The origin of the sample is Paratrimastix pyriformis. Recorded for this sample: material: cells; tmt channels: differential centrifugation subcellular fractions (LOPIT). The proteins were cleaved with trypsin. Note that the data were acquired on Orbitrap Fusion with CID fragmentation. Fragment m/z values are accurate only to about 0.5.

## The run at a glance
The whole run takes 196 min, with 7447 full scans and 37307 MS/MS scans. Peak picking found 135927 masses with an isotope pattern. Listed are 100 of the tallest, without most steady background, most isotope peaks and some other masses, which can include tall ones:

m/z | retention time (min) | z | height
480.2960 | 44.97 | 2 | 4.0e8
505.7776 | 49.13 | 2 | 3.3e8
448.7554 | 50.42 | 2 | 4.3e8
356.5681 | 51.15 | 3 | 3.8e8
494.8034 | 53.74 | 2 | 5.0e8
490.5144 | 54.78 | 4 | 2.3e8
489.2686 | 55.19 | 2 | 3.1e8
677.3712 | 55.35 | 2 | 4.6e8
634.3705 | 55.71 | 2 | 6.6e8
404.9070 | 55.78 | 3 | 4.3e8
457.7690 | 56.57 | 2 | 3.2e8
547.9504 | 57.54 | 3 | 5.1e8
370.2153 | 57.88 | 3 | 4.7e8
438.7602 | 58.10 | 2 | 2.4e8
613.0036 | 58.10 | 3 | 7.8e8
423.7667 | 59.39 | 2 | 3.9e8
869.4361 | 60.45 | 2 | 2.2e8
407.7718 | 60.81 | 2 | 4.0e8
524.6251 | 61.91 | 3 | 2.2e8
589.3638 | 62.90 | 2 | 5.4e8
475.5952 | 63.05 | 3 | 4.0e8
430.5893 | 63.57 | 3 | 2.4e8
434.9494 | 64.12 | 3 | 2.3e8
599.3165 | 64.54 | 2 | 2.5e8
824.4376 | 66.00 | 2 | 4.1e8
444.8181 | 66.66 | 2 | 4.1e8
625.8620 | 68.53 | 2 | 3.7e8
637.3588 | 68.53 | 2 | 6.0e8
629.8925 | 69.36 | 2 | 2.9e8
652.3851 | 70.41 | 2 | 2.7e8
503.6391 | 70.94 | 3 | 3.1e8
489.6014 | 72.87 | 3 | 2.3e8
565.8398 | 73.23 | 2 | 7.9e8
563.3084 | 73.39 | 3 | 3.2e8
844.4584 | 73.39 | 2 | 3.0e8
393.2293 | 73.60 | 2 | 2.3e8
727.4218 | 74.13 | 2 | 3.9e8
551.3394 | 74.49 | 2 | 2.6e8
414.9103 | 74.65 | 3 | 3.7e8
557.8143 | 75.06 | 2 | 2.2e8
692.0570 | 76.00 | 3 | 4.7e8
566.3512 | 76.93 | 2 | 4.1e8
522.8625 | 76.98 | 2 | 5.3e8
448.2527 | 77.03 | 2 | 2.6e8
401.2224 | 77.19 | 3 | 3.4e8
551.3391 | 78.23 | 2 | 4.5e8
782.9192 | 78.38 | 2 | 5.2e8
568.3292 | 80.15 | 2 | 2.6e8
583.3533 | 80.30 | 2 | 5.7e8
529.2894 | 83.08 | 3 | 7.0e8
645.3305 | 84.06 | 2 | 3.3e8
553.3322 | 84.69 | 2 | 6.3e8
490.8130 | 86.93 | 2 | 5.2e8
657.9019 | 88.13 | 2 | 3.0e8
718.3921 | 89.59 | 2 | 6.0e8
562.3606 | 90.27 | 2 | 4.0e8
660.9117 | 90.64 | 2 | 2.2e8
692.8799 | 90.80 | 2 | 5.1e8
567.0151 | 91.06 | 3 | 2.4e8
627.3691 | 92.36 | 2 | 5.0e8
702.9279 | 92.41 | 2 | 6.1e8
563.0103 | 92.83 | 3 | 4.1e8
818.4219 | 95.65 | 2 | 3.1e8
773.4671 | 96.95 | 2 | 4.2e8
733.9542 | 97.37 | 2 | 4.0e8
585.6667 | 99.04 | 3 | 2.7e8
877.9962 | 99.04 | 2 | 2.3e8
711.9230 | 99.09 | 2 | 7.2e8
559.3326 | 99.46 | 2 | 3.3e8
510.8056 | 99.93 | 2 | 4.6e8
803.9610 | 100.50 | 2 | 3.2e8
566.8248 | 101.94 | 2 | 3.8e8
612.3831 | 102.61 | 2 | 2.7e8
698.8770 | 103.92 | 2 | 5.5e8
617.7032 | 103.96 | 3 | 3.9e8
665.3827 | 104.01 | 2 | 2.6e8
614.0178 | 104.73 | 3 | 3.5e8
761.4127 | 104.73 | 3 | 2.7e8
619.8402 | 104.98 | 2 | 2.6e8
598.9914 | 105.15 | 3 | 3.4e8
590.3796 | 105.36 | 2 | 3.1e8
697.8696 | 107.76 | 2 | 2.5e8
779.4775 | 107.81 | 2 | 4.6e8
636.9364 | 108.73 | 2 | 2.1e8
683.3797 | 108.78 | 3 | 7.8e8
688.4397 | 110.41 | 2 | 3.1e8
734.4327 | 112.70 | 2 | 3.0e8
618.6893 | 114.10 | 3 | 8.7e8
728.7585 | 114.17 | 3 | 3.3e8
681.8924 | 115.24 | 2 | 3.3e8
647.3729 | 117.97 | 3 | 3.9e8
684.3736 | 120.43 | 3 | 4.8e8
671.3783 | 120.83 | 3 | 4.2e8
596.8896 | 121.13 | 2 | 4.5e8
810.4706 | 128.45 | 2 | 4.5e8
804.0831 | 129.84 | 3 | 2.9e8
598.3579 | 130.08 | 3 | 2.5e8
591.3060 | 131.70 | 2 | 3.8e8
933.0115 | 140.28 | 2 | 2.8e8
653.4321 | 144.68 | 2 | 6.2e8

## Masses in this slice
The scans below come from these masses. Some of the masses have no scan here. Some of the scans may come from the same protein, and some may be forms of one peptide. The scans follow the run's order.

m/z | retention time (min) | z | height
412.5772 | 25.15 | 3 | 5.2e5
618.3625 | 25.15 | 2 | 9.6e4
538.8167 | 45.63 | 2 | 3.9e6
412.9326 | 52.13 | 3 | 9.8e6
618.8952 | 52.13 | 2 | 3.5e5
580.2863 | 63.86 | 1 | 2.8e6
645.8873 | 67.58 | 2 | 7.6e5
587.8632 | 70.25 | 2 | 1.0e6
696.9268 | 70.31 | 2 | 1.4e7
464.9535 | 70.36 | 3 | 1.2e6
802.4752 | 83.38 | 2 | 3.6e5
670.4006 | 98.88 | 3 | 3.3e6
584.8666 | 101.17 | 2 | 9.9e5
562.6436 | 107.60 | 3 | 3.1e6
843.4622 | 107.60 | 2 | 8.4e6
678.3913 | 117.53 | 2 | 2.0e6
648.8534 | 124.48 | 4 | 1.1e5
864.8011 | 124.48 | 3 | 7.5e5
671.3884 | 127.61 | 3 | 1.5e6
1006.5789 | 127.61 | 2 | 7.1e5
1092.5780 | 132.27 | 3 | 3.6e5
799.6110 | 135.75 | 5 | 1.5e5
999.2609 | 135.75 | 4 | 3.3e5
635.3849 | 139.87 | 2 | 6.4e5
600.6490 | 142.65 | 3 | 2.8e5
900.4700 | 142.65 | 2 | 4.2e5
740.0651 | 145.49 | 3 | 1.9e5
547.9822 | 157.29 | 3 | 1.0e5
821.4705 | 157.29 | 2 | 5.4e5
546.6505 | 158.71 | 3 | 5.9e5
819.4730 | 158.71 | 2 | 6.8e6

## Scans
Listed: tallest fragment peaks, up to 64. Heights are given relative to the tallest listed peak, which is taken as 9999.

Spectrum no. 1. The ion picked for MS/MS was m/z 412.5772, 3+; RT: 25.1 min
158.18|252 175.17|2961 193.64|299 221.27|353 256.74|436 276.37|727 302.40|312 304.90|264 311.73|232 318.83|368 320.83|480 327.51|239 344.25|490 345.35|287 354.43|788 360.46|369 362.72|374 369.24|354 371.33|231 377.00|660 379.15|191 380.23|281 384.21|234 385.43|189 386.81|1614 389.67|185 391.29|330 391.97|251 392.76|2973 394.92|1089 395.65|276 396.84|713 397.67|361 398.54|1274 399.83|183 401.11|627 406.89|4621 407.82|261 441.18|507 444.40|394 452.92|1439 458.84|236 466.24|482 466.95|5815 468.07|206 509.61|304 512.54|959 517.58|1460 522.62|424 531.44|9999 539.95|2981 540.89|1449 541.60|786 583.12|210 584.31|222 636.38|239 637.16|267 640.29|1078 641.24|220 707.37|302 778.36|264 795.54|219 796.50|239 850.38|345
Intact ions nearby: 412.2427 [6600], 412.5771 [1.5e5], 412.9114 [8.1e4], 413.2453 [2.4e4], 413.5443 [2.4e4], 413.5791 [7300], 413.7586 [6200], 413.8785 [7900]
Fragment matches: 175.17 (y1), 441.18 (y3), 256.74 (y4^2), 640.29 (y6), 320.83 (y6^2), 850.38 (y8), 795.54 (b6), 398.54 (b6^2), 466.95 (b7^2), 531.44 (b8^2), 406.89 (p-H2O^3), 641.24 (y6 M+1)
Proposed sequence: (+229.16)-RPIGAAHER - very strong
Protein: F-box domain-containing protein (PAPYR_3678, A0ABQ8URD8)

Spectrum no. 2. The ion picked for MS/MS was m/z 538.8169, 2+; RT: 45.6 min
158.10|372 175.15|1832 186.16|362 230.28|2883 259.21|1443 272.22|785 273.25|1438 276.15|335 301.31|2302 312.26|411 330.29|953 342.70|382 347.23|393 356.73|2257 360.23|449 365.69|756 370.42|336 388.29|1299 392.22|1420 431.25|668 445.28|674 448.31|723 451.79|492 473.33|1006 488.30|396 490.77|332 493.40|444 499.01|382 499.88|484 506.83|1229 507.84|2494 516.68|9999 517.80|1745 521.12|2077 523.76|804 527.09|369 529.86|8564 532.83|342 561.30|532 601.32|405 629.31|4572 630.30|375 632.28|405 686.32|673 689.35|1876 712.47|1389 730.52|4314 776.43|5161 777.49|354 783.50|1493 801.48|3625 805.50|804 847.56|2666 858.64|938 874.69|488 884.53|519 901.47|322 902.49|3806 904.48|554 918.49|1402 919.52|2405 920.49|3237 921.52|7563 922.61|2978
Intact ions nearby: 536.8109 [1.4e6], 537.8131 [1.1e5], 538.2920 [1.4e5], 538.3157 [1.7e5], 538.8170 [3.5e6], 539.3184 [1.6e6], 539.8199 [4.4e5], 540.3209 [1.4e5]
Fragment matches: 175.15 (y1), 276.15 (y2), 347.23 (y3), 448.31 (y4), 561.30 (y5), 632.28 (y6), 689.35 (y7), 776.43 (y8), 301.31 (b1), 388.29 (b2), 445.28 (b3), 629.31 (b5), 730.52 (b6), 801.48 (b7), 902.49 (b8), 158.10 (y1-NH3), 259.21 (y2-NH3), 330.29 (y3-NH3), 431.25 (y4-NH3), 370.42 (b2-H2O), 712.47 (b6-H2O), 783.50 (b7-H2O), 884.53 (b8-H2O), 273.25 (a1), 360.23 (a2), 488.30 (a4), 529.86 (p-H2O^2), 630.30 (b5 M+1), 777.49 (y8 M+1)
Proposed sequence: (+229.16)-ASGALTATR - very strong
Protein: Microtubule-associated protein (PAPYR_3485, A0ABQ8USV7)

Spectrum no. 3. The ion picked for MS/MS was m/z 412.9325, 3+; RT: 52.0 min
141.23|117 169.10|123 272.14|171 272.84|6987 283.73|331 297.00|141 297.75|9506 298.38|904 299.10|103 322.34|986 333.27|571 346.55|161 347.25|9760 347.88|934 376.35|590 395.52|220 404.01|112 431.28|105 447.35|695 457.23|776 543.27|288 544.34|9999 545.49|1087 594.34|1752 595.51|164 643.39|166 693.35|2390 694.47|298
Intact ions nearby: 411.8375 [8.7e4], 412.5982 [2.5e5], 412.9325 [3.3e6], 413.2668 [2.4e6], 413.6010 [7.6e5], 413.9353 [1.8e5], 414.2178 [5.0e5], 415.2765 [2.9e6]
Fragment matches: 376.35 (y1), 447.35 (y2), 544.34 (y3), 272.84 (y3^2), 643.39 (y4), 322.34 (y4^2), 457.23 (b3), 594.34 (b4), 297.75 (b4^2), 693.35 (b5), 347.25 (b5^2), 545.49 (y3 M+1), 595.51 (b4 M+1), 694.47 (b5 M+1)
Proposed sequence: (+229.16)-GAVHVPAK(+229.16) - very strong
Protein: Microtubule-associated protein (PAPYR_3485, A0ABQ8USV7)

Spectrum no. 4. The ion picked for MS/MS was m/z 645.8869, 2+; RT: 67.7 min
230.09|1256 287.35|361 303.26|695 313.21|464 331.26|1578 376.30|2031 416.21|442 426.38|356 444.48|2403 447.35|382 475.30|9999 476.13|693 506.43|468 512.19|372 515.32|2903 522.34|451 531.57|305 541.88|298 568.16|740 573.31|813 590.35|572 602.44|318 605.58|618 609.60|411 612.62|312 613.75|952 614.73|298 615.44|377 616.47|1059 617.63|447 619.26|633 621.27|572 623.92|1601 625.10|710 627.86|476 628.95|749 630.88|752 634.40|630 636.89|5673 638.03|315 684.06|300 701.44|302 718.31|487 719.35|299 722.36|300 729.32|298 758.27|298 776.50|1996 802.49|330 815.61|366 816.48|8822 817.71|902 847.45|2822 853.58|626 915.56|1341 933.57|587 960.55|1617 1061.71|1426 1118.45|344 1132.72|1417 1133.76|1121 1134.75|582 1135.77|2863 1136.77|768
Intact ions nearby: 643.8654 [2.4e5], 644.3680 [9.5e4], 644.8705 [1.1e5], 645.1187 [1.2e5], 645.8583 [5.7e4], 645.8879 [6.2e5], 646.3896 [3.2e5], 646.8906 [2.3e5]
Fragment matches: 376.30 (y1), 475.30 (y2), 590.35 (y3), 776.50 (y5), 847.45 (y6), 960.55 (y7), 331.26 (b1), 444.48 (b2), 515.32 (b3), 701.44 (b5), 816.48 (b6), 915.56 (b7), 573.31 (y3-NH3), 426.38 (b2-H2O), 303.26 (a1), 616.47 (a4), 636.89 (p-H2O^2), 476.13 (y2 M+1)
Proposed sequence: (+229.16)-TLAEGDVK(+229.16) - very strong
Protein: Microtubule-associated protein (PAPYR_3485, A0ABQ8USV7)

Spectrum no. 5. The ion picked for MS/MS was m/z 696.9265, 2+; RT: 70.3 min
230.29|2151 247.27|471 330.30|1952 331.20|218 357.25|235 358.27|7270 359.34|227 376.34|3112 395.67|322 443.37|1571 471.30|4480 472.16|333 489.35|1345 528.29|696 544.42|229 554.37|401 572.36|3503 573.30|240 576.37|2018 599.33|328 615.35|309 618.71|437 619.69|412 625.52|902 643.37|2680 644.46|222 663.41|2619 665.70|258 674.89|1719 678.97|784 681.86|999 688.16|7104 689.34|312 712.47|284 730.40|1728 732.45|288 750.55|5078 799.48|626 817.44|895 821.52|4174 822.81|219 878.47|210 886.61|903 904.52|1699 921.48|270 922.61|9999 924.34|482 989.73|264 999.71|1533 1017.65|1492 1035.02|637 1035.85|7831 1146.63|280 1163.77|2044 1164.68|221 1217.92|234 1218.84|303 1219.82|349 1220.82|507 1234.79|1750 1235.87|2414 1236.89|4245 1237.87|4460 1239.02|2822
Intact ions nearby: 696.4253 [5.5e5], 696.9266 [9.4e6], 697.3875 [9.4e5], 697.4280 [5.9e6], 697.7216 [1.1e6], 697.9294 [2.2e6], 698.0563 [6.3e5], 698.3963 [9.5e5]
Fragment matches: 376.34 (y1), 489.35 (y2), 576.37 (y3), 663.41 (y4), 750.55 (y5), 821.52 (y6), 922.61 (y7), 1035.85 (y8), 358.27 (b1), 471.30 (b2), 572.36 (b3), 643.37 (b4), 730.40 (b5), 817.44 (b6), 904.52 (b7), 732.45 (y5-H2O), 554.37 (b3-H2O), 625.52 (b4-H2O), 712.47 (b5-H2O), 799.48 (b6-H2O), 886.61 (b7-H2O), 999.71 (b8-H2O), 330.30 (a1), 443.37 (a2), 544.42 (a3), 1017.65 (b8 or y8-H2O), 688.16 (p-H2O^2), 472.16 (b2 M+1), 573.30 (b3 M+1), 644.46 (b4 M+1)
Proposed sequence: (+229.16)-QITASSSLK(+229.16) - very strong
Protein: Microtubule-associated protein (PAPYR_3485, A0ABQ8USV7)

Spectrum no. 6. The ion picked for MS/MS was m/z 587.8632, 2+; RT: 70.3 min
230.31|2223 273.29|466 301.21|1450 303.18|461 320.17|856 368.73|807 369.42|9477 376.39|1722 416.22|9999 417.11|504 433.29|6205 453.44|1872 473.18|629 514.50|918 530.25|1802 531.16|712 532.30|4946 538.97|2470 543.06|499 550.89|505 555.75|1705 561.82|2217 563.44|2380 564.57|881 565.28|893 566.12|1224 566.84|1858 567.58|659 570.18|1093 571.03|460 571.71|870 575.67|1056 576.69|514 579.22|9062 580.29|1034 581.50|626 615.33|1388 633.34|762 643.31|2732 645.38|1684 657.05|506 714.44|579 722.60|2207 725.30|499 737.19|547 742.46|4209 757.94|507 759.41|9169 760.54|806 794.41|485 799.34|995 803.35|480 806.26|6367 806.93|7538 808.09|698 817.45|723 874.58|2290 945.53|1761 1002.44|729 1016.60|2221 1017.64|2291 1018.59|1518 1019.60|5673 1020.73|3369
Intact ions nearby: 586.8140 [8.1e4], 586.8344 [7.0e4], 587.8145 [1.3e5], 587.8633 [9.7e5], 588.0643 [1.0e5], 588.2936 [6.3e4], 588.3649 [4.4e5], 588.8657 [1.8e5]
Fragment matches: 376.39 (y1), 433.29 (y2), 532.30 (y3), 645.38 (y4), 759.41 (y5), 874.58 (y6), 301.21 (b1), 416.22 (b2), 530.25 (b3), 643.31 (b4), 742.46 (b5), 799.34 (b6), 725.30 (b5-NH3), 273.29 (a1), 615.33 (a4), 714.44 (a5), 579.22 (p-H2O^2), 417.11 (b2 M+1), 531.16 (b3 M+1), 760.54 (y5 M+1)
Proposed sequence: (+229.16)-ADNLVGK(+229.16) - very strong
Protein: 1-phosphatidylinositol-3-phosphate 5-kinase (PAPYR_8462, A0ABQ8UHQ3)

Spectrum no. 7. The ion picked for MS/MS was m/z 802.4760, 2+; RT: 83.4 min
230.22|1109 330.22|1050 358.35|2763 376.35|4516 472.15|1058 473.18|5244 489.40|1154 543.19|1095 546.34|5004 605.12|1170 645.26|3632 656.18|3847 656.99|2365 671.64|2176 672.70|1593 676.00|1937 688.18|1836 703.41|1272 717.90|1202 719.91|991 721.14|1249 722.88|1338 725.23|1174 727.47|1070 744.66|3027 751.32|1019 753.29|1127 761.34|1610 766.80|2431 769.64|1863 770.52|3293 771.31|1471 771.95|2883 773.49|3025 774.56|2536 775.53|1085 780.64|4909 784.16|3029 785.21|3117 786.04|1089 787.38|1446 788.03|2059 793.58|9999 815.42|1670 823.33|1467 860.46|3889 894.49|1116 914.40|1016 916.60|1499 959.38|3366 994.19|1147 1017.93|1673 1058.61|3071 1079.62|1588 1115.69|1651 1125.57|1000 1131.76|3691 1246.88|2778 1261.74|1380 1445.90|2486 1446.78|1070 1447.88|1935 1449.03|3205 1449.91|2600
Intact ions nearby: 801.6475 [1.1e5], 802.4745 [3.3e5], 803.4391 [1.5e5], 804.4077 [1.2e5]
Fragment matches: 376.35 (y1), 489.40 (y2), 546.34 (y3), 645.26 (y4), 744.66 (y5), 815.42 (y6), 916.60 (y7), 1017.93 (y8), 1131.76 (y9), 1246.88 (y10), 473.18 (b2), 688.18 (b4), 860.46 (b6), 959.38 (b7), 1058.61 (b8), 1115.69 (b9), 727.47 (y5-NH3), 330.22 (a1), 358.35 (b1 or y1-H2O), 793.58 (p-H2O^2)
Proposed sequence: (+229.16)-QDNTTAVVGLK(+229.16) - very strong
Protein: F-box domain-containing protein (PAPYR_3678, A0ABQ8URD8)

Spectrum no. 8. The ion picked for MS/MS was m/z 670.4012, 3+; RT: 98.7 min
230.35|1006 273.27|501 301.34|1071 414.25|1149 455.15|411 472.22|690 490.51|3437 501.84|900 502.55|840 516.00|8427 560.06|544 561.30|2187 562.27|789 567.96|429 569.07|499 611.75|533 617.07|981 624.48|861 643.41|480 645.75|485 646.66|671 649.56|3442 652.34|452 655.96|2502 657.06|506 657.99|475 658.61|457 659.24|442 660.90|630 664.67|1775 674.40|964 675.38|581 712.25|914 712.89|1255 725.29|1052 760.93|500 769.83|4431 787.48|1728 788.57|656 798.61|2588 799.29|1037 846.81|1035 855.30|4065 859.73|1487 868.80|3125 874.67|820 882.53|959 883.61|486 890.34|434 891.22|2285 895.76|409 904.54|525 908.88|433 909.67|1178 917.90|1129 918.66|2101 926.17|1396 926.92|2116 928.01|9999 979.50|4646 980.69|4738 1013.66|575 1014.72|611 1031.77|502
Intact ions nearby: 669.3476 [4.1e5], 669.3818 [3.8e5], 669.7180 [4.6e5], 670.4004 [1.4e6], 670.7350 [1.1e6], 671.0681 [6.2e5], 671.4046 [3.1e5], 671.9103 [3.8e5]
Fragment matches: 472.22 (y4), 882.53 (y8), 979.50 (y9), 490.51 (y9^2), 611.75 (y11^2), 725.29 (y13^2), 798.61 (y14^2), 855.30 (y15^2), 414.25 (b2), 561.30 (b3), 674.40 (b4), 787.48 (b5), 874.67 (b6), 516.00 (b7^2), 712.89 (b11^2), 769.83 (b12^2), 868.80 (b14^2), 917.90 (b15^2), 1013.66 (b7-NH3), 273.27 (a1), 664.67 (p-H2O^3), 562.27 (b3 M+1), 788.57 (b5 M+1), 883.61 (y8 M+1)
Proposed sequence: (+229.16)-AIFLLSRPPAQNPTVR - very strong
Protein: 1-phosphatidylinositol-3-phosphate 5-kinase (PAPYR_8462, A0ABQ8UHQ3)

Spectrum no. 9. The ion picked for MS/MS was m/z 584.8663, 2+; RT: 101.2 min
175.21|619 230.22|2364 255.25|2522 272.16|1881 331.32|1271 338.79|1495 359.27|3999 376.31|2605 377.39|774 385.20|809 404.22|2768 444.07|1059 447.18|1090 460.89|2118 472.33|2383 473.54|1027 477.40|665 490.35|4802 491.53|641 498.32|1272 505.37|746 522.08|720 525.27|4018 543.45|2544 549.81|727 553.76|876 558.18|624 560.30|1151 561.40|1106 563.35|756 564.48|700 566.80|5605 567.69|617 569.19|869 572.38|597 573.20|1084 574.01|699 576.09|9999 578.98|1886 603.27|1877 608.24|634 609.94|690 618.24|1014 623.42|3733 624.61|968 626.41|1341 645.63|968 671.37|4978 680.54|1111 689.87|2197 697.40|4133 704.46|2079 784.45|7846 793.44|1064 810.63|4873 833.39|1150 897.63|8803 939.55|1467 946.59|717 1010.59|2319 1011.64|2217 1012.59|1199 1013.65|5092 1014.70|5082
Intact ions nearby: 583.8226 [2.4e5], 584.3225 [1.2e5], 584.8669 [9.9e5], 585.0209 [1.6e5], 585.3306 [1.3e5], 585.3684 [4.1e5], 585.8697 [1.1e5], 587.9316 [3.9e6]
Fragment matches: 175.21 (y1), 272.16 (y2), 385.20 (y3), 498.32 (y4), 626.41 (y5), 697.40 (y6), 810.63 (y7), 359.27 (b1), 472.33 (b2), 543.45 (b3), 671.37 (b4), 784.45 (b5), 897.63 (b6), 255.25 (y2-NH3), 680.54 (y6-NH3), 793.44 (y7-NH3), 525.27 (b3-H2O), 331.32 (a1), 576.09 (p-H2O^2)
Proposed sequence: (+229.16)-EIAQLLPR - very strong
Protein: F-box domain-containing protein (PAPYR_3678, A0ABQ8URD8)

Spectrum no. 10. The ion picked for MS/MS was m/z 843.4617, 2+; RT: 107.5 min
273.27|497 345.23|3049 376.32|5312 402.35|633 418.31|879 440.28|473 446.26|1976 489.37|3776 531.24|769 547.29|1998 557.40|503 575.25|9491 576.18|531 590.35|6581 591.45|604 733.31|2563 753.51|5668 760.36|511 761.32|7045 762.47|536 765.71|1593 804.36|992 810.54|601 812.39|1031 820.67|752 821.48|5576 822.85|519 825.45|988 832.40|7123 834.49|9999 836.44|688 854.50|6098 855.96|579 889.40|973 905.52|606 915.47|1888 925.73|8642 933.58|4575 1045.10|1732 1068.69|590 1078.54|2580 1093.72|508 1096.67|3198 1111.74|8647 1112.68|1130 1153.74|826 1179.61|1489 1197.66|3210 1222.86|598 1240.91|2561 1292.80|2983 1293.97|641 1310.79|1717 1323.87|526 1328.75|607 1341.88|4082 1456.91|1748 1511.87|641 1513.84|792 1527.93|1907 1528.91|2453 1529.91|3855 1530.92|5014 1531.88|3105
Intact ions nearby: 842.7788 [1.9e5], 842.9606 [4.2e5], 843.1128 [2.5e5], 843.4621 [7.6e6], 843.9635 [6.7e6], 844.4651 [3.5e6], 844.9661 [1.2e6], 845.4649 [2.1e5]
Fragment matches: 376.32 (y1), 489.37 (y2), 590.35 (y3), 753.51 (y4), 854.50 (y5), 925.73 (y6), 1111.74 (y7), 1240.91 (y8), 1341.88 (y9), 345.23 (b1), 446.26 (b2), 575.25 (b3), 761.32 (b4), 832.40 (b5), 933.58 (b6), 1096.67 (b7), 1197.66 (b8), 1310.79 (b9), 836.44 (y5-H2O), 1093.72 (y7-H2O), 1222.86 (y8-H2O), 1323.87 (y9-H2O), 557.40 (b3-H2O), 915.47 (b6-H2O), 1078.54 (b7-H2O), 1179.61 (b8-H2O), 1292.80 (b9-H2O), 418.31 (a2), 547.29 (a3), 733.31 (a4), 804.36 (a5), 905.52 (a6), 1068.69 (a7), 834.49 (p-H2O^2), 576.18 (b3 M+1), 591.45 (y3 M+1), 762.47 (b4 M+1), 1112.68 (y7 M+1), 1293.97 (b9-H2O M+1)
Proposed sequence: (+229.16)-DTEWATYTLK(+229.16) - very strong
Protein: Microtubule-associated protein (PAPYR_3485, A0ABQ8USV7)

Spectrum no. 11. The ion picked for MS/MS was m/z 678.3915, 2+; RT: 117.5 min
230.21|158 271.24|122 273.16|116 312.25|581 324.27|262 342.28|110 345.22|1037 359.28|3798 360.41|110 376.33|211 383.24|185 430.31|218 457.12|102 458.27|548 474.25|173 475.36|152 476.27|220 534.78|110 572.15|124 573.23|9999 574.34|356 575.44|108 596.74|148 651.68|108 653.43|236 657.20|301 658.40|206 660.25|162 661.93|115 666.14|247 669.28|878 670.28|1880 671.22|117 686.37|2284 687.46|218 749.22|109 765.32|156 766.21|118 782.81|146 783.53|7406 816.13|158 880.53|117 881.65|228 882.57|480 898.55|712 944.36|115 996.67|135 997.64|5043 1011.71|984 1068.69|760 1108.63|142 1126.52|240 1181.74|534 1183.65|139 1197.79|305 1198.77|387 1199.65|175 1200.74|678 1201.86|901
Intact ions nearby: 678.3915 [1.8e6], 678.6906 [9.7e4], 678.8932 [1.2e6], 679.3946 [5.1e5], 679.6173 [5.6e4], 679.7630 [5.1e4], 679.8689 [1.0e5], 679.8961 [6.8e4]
Fragment matches: 359.28 (y3), 783.53 (y7), 898.55 (y8), 1011.71 (y9), 345.22 (b1), 458.27 (b2), 686.37 (b4), 882.57 (b6), 997.64 (b7), 1068.69 (b8), 1181.74 (b9), 653.43 (y6-NH3), 881.65 (y8-NH3), 430.31 (a2), 573.23 (y5 or b3), 669.28 (p-H2O^2), 360.41 (y3 M+1), 687.46 (b4 M+1)
Proposed sequence: (+229.16)-DLDIPVDALR - very strong
Protein: F-box domain-containing protein (PAPYR_3678, A0ABQ8URD8)

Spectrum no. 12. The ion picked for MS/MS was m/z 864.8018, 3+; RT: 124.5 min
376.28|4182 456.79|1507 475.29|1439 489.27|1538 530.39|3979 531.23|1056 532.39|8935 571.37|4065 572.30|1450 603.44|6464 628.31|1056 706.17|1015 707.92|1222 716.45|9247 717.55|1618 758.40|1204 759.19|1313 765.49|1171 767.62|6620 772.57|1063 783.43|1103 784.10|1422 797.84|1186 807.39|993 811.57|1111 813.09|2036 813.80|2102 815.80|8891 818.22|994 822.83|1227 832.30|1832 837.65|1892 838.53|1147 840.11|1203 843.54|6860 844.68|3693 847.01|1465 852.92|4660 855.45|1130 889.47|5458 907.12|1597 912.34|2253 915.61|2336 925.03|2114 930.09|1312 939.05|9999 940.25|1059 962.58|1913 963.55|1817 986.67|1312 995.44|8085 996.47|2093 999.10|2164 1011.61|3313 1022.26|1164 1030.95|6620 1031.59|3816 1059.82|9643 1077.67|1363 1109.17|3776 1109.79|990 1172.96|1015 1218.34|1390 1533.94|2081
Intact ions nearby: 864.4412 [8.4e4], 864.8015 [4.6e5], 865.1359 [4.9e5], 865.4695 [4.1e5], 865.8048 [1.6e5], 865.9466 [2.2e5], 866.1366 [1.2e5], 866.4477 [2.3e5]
Fragment matches: 376.28 (y1), 475.29 (y2), 532.39 (y3), 603.44 (y4), 716.45 (y5), 962.58 (y7), 1077.67 (y8), 1533.94 (y13), 767.62 (y13^2), 1011.61 (y17^2), 571.37 (b3), 628.31 (b4), 765.49 (b5), 456.79 (b6^2), 530.39 (b7^2), 707.92 (b11^2), 815.80 (b13^2), 889.47 (b14^2), 939.05 (b15^2), 995.44 (b16^2), 1030.95 (b17^2), 1059.82 (b18^2), 1109.17 (b19^2), 930.09 (b15-H2O^2), 986.67 (b16-H2O^2), 1022.26 (b17-H2O^2), 758.40 (b12^2 or y13-H2O^2), 572.30 (b3 M+1), 717.55 (y5 M+1)
Proposed sequence: (+229.16)-IIDGHFM(+15.99)PGSNTDFVLAGVK(+229.16) - very strong
Protein: Microtubule-associated protein (PAPYR_3485, A0ABQ8USV7)

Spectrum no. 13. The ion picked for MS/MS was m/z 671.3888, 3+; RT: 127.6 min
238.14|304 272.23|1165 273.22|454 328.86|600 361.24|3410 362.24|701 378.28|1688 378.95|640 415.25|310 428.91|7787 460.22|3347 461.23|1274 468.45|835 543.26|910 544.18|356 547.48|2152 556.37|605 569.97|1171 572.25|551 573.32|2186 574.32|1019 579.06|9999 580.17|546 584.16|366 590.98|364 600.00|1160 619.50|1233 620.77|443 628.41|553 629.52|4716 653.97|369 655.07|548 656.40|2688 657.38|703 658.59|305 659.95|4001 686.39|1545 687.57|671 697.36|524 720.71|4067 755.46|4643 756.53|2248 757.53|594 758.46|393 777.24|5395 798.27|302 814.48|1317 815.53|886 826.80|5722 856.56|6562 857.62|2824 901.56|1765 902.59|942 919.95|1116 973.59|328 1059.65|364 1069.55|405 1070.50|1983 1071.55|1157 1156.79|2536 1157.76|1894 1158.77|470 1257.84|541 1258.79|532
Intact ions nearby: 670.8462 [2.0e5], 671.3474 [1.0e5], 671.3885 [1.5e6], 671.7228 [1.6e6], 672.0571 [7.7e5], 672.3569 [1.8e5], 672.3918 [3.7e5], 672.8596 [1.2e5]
Fragment matches: 361.24 (y2), 460.22 (y3), 573.32 (y4), 686.39 (y5), 814.48 (y7), 901.56 (y8), 1059.65 (y10), 1156.79 (y11), 579.06 (y11^2), 1257.84 (y12), 629.52 (y12^2), 415.25 (b3), 543.26 (b4), 272.23 (b4^2), 656.40 (b5), 755.46 (b6), 378.28 (b6^2), 428.91 (b7^2), 600.00 (b11^2), 720.71 (b14^2), 777.24 (b15^2), 826.80 (b16^2), 919.95 (b17^2), 569.97 (y11-H2O^2), 547.48 (b10-H2O^2), 590.98 (b11-H2O^2), 619.50 (b12-H2O^2), 856.56 (b7 or y17^2), 362.24 (y2 M+1), 461.23 (y3 M+1), 544.18 (b4 M+1), 574.32 (y4 M+1), 657.38 (b5 M+1), 687.57 (y5 M+1), 756.53 (b6 M+1), 815.53 (y7 M+1), 902.59 (y8 M+1), 1157.76 (y11 M+1), 1258.79 (y12 M+1)
Proposed sequence: (+229.16)-AGGQLVTPSASGALLVWR - very strong
Protein: Microtubule-associated protein (PAPYR_3485, A0ABQ8USV7)

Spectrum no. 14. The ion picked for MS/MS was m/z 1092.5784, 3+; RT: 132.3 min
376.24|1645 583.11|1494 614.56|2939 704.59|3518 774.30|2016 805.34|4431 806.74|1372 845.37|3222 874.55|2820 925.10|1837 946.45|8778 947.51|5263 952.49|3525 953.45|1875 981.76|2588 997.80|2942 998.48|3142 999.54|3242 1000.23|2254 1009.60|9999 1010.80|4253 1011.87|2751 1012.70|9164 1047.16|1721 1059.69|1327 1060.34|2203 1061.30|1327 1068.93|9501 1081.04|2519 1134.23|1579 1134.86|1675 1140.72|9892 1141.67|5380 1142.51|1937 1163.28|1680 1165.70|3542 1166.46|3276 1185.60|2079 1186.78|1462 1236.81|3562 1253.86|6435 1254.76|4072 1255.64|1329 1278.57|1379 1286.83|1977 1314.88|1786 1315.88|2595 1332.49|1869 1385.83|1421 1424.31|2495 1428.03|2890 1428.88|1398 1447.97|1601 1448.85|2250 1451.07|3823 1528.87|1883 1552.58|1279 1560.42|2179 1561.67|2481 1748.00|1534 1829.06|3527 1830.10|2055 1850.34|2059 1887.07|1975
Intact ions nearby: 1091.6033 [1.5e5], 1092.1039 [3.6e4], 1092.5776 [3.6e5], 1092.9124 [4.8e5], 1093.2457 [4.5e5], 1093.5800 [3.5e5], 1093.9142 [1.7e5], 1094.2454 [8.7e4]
Fragment matches: 376.24 (y1), 704.59 (y5), 805.34 (y6), 952.49 (y7), 1009.60 (y8), 1140.72 (y9), 1253.86 (y10), 1447.97 (y12), 1748.00 (y16), 874.55 (y16^2), 925.10 (y17^2), 981.76 (y18^2), 1165.70 (y22^2), 614.56 (b4), 774.30 (b5), 845.37 (b6), 946.45 (b7), 1314.88 (b11), 1428.03 (b12), 1528.87 (b13), 1829.06 (b17), 1068.93 (b20^2), 1134.23 (b21^2), 1451.07 (b28^2), 1059.69 (b20-H2O^2), 1286.83 (b24^2 or a11), 947.51 (b7 M+1), 953.45 (y7 M+1), 1010.80 (y8 M+1), 1141.67 (y9 M+1), 1254.76 (y10 M+1), 1428.88 (b12 M+1), 1830.10 (b17 M+1)
Proposed sequence: (+229.16)-AEAIC(+57.02)ATPTGILTGGADGHIMGFTGSALK(+229.16) - very strong
Protein: Microtubule-associated protein (PAPYR_3485, A0ABQ8USV7)

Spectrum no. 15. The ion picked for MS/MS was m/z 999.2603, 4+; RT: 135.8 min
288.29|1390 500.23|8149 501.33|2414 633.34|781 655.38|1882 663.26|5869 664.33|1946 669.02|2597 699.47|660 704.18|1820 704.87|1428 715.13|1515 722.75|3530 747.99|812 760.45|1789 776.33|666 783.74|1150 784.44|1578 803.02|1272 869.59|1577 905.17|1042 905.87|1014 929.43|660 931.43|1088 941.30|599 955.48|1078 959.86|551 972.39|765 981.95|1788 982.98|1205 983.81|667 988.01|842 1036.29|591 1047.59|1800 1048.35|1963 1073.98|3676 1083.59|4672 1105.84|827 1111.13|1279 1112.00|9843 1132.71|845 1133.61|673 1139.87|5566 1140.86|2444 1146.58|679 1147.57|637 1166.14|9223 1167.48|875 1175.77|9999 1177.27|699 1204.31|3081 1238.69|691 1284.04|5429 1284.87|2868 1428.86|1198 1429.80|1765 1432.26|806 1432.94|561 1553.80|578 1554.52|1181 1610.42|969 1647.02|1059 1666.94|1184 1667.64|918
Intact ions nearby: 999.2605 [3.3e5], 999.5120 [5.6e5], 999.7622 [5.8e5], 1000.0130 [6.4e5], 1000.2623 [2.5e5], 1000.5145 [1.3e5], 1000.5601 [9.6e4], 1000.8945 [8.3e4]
Fragment matches: 288.29 (y2), 500.23 (y4), 663.26 (y5), 776.33 (y6), 1132.71 (y10), 1428.86 (y14), 715.13 (y14^2), 633.34 (b9^2), 669.02 (b10^2), 704.87 (b11^2), 747.99 (b12^2), 869.59 (b14^2), 905.17 (b15^2), 955.48 (b16^2), 1047.59 (b18^2), 1139.87 (b20^2), 1284.04 (b23^2), 1073.98 (b19-H2O^2), 1166.14 (b21-H2O^2), 501.33 (y4 M+1), 664.33 (y5 M+1), 1133.61 (y10 M+1)
Proposed sequence: (+229.16)-ARPQPDEELAASDQATALALAGC(+57.02)PGAAGGELLYPDLR - strong
Protein: F-box domain-containing protein (PAPYR_3678, A0ABQ8URD8)

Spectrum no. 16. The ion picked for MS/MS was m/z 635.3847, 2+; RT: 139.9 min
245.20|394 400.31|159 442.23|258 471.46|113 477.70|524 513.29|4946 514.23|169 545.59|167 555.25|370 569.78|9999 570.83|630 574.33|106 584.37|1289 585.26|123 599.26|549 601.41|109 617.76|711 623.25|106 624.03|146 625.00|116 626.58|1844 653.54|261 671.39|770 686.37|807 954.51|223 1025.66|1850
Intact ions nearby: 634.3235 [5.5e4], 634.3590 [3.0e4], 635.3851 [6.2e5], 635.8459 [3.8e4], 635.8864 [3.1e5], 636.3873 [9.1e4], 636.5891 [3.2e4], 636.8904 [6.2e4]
Fragment matches: 245.20 (y2), 599.26 (y6), 686.37 (y7), 400.31 (b2), 584.37 (b4), 671.39 (b5), 954.51 (b8), 1025.66 (b9), 653.54 (b5-H2O), 626.58 (p-H2O^2), 585.26 (b4 M+1)
Proposed sequence: (+229.16)-AVAISPDAALL - very strong
Protein: Microtubule-associated protein (PAPYR_3485, A0ABQ8USV7)

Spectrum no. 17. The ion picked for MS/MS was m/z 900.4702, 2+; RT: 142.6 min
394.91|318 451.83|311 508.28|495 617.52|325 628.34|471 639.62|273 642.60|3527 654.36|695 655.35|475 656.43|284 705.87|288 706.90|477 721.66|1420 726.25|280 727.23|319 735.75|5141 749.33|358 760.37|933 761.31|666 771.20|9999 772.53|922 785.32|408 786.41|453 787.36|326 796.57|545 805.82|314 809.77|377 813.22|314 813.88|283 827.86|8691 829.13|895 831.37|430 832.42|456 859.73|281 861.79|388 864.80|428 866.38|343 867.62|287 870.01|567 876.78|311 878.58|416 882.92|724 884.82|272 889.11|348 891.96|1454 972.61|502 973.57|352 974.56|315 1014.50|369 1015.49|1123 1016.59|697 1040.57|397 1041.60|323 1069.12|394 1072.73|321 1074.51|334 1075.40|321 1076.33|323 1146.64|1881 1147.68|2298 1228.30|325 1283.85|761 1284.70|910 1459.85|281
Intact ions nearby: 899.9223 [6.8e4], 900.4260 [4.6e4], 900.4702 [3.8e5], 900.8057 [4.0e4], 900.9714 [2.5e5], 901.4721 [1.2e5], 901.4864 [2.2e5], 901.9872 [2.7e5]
Fragment matches: 654.36 (y5), 785.32 (y6), 1040.57 (y9), 760.37 (b6), 831.37 (b7), 1015.49 (b9), 1146.64 (b10), 1283.85 (b11), 642.60 (b11^2), 735.75 (b12^2), 771.20 (b13^2), 827.86 (b14^2), 617.52 (a5), 1016.59 (b9 M+1), 1041.60 (y9 M+1)
Proposed sequence: (+229.16)-STGGLDAALMHWALQ - very strong
Protein: Microtubule-associated protein (PAPYR_3485, A0ABQ8USV7)

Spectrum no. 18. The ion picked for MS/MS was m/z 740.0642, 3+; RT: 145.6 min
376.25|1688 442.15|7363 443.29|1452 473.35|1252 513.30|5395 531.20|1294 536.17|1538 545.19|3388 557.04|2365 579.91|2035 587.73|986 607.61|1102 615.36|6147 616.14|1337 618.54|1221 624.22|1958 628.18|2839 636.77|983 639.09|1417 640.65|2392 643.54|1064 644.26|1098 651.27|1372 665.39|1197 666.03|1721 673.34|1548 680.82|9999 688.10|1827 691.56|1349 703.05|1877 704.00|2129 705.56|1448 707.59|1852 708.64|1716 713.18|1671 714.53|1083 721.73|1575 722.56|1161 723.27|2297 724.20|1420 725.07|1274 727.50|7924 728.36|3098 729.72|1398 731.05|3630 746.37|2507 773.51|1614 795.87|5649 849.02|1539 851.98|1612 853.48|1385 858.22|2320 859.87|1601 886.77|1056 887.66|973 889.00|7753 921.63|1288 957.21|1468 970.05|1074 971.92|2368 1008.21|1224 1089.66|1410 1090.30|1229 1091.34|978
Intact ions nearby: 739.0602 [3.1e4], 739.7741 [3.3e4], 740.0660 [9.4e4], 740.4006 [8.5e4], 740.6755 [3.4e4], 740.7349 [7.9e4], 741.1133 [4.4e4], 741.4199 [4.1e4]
Fragment matches: 442.15 (y4), 628.18 (y6), 727.50 (y7), 858.22 (y8), 665.39 (y13^2), 624.22 (b10^2), 680.82 (b11^2), 746.37 (b12^2), 795.87 (b13^2), 889.00 (b15^2), 615.36 (b10-H2O^2), 513.30 (y5 or b3), 853.48 (y16^2 or b14^2), 443.29 (y4 M+1), 728.36 (y7 M+1)
Proposed sequence: (+229.16)-LAVSEC(+57.02)SISALMVDAPGLR - very strong
Protein: F-box domain-containing protein (PAPYR_3678, A0ABQ8URD8)

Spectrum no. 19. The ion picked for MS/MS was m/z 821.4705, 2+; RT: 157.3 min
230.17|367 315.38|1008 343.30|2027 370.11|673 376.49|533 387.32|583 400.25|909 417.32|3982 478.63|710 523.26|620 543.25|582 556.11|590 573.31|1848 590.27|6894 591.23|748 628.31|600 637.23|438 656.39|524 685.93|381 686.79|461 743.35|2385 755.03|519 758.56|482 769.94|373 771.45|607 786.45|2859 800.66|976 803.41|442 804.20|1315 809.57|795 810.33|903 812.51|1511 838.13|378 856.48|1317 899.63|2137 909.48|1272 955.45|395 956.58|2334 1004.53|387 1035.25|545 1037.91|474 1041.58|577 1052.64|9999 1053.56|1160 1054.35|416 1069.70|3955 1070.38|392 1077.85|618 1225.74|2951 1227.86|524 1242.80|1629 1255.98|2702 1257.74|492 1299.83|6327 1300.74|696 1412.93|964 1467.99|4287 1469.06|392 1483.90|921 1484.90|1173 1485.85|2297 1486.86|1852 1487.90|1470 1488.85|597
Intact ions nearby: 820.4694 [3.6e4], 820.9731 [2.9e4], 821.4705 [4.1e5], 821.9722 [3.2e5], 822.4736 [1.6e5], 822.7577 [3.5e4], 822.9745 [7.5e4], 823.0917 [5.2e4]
Fragment matches: 387.32 (y3), 573.31 (y4), 743.35 (y6), 856.48 (y7), 955.45 (y8), 1052.64 (y9), 1242.80 (y10), 1299.83 (y11), 343.30 (b1), 400.25 (b2), 590.27 (b3), 786.45 (b5), 899.63 (b6), 956.58 (b7), 1069.70 (b8), 1467.99 (b11), 370.11 (y3-NH3), 1225.74 (y10-NH3), 315.38 (a1), 758.56 (a5), 1227.86 (a9), 812.51 (p-H2O^2), 591.23 (b3 M+1), 1053.56 (y9 M+1), 1300.74 (y11 M+1), 1469.06 (b11 M+1)
Proposed sequence: (+229.16)-IGW(+3.99)PVLGIWPDR - strong
Protein: Microtubule-associated protein (PAPYR_3485, A0ABQ8USV7)

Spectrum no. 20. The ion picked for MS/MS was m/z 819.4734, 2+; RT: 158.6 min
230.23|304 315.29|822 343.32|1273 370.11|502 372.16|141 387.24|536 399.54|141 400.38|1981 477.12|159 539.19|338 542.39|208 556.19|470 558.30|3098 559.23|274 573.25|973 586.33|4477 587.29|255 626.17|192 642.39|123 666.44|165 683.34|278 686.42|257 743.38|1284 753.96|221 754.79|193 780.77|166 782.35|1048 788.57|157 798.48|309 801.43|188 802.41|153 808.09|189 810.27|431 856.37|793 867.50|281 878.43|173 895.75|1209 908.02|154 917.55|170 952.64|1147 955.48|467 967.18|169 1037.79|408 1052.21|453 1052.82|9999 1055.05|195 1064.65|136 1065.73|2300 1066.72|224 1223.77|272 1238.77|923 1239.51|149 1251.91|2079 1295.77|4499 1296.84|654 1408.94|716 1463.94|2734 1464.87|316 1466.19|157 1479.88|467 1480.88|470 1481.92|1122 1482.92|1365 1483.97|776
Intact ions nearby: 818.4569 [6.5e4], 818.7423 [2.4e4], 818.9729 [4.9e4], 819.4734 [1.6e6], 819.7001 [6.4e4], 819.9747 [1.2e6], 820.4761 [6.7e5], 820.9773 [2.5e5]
Against scan 19, this peptide measures about 3.99 Da lighter. The peaks in common include scan 19's b1, b2, y3, y4, y6, y7, y8 and y9. Shifted by that mass: that scan's b3 to 586.33, b5 to 782.35, b6 to 895.75, b7 to 952.64, b8 to 1065.73.
Fragment matches: 387.24 (y3), 573.25 (y4), 686.42 (y5), 743.38 (y6), 856.37 (y7), 955.48 (y8), 1052.82 (y9), 1238.77 (y10), 1295.77 (y11), 343.32 (b1), 400.38 (b2), 586.33 (b3), 683.34 (b4), 782.35 (b5), 895.75 (b6), 952.64 (b7), 1065.73 (b8), 1251.91 (b9), 1463.94 (b11), 370.11 (y3-NH3), 556.19 (y4-NH3), 315.29 (a1), 558.30 (a3), 1037.79 (a8), 1223.77 (a9), 587.29 (b3 M+1), 1066.72 (b8 M+1), 1296.84 (y11 M+1), 1464.87 (b11 M+1)
Proposed sequence: (+229.16)-IGWPVLGIWPDR - very strong
Protein: Microtubule-associated protein (PAPYR_3485, A0ABQ8USV7)

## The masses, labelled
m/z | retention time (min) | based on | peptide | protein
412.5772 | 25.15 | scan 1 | (+229.16)-RPIGAAHER | F-box domain-containing protein (A0ABQ8URD8)
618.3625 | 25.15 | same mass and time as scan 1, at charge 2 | (+229.16)-RPIGAAHER | F-box domain-containing protein (A0ABQ8URD8)
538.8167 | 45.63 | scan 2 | (+229.16)-ASGALTATR | Microtubule-associated protein (A0ABQ8USV7)
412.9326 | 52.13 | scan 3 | (+229.16)-GAVHVPAK(+229.16) | Microtubule-associated protein (A0ABQ8USV7)
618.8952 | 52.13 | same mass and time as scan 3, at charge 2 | (+229.16)-GAVHVPAK(+229.16) | Microtubule-associated protein (A0ABQ8USV7)
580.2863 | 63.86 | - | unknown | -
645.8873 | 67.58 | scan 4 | (+229.16)-TLAEGDVK(+229.16) | Microtubule-associated protein (A0ABQ8USV7)
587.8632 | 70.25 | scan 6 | (+229.16)-ADNLVGK(+229.16) | 1-phosphatidylinositol-3-phosphate 5-kinase (A0ABQ8UHQ3)
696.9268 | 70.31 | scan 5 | (+229.16)-QITASSSLK(+229.16) | Microtubule-associated protein (A0ABQ8USV7)
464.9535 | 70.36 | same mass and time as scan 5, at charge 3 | (+229.16)-QITASSSLK(+229.16) | Microtubule-associated protein (A0ABQ8USV7)
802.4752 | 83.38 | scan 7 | (+229.16)-QDNTTAVVGLK(+229.16) | F-box domain-containing protein (A0ABQ8URD8)
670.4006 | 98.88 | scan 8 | (+229.16)-AIFLLSRPPAQNPTVR | 1-phosphatidylinositol-3-phosphate 5-kinase (A0ABQ8UHQ3)
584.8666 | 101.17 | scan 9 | (+229.16)-EIAQLLPR | F-box domain-containing protein (A0ABQ8URD8)
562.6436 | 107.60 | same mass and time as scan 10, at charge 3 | (+229.16)-DTEWATYTLK(+229.16) | Microtubule-associated protein (A0ABQ8USV7)
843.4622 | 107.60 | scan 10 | (+229.16)-DTEWATYTLK(+229.16) | Microtubule-associated protein (A0ABQ8USV7)
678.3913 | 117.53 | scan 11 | (+229.16)-DLDIPVDALR | F-box domain-containing protein (A0ABQ8URD8)
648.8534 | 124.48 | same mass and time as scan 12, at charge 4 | (+229.16)-IIDGHFM(+15.99)PGSNTDFVLAGVK(+229.16) | Microtubule-associated protein (A0ABQ8USV7)
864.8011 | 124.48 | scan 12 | (+229.16)-IIDGHFM(+15.99)PGSNTDFVLAGVK(+229.16) | Microtubule-associated protein (A0ABQ8USV7)
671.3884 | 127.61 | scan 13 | (+229.16)-AGGQLVTPSASGALLVWR | Microtubule-associated protein (A0ABQ8USV7)
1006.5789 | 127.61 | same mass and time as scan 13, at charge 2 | (+229.16)-AGGQLVTPSASGALLVWR | Microtubule-associated protein (A0ABQ8USV7)
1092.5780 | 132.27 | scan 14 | (+229.16)-AEAIC(+57.02)ATPTGILTGGADGHIMGFTGSALK(+229.16) | Microtubule-associated protein (A0ABQ8USV7)
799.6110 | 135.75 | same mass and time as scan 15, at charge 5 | (+229.16)-ARPQPDEELAASDQATALALAGC(+57.02)PGAAGGELLYPDLR | F-box domain-containing protein (A0ABQ8URD8)
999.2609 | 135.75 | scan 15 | (+229.16)-ARPQPDEELAASDQATALALAGC(+57.02)PGAAGGELLYPDLR | F-box domain-containing protein (A0ABQ8URD8)
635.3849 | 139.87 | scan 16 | (+229.16)-AVAISPDAALL | Microtubule-associated protein (A0ABQ8USV7)
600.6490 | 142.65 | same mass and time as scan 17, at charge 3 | (+229.16)-STGGLDAALMHWALQ | Microtubule-associated protein (A0ABQ8USV7)
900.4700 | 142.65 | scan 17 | (+229.16)-STGGLDAALMHWALQ | Microtubule-associated protein (A0ABQ8USV7)
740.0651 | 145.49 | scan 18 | (+229.16)-LAVSEC(+57.02)SISALMVDAPGLR | F-box domain-containing protein (A0ABQ8URD8)
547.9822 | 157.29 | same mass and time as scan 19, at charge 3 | (+229.16)-IGW(+3.99)PVLGIWPDR | Microtubule-associated protein (A0ABQ8USV7)
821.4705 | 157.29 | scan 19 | (+229.16)-IGW(+3.99)PVLGIWPDR | Microtubule-associated protein (A0ABQ8USV7)
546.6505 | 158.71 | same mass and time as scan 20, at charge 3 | (+229.16)-IGWPVLGIWPDR | Microtubule-associated protein (A0ABQ8USV7)
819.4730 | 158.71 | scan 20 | (+229.16)-IGWPVLGIWPDR | Microtubule-associated protein (A0ABQ8USV7)

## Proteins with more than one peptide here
- Scans 1, 7, 9, 11, 15 and 18: 6 peptides of F-box domain-containing protein (PAPYR_3678, A0ABQ8URD8). These scans cover residues 18-27, 172-182, 388-424, 634-652, 1026-1034 and 1051-1058 of its 1064 residues.
- Scans 2, 3, 4, 5, 10, 12, 13, 14, 16, 17, 19 and 20: 11 peptides of Microtubule-associated protein (PAPYR_3485, A0ABQ8USV7). These scans cover residues 160-167, 271-278, 324-343, 351-359, 378-395, 410-438, 615-625, 729-759 and 827-841 of its 841 residues.
- Scans 6 and 8: 2 peptides of 1-phosphatidylinositol-3-phosphate 5-kinase (PAPYR_8462, A0ABQ8UHQ3). These scans cover residues 2434-2449 and 2468-2474 of its 2588 residues.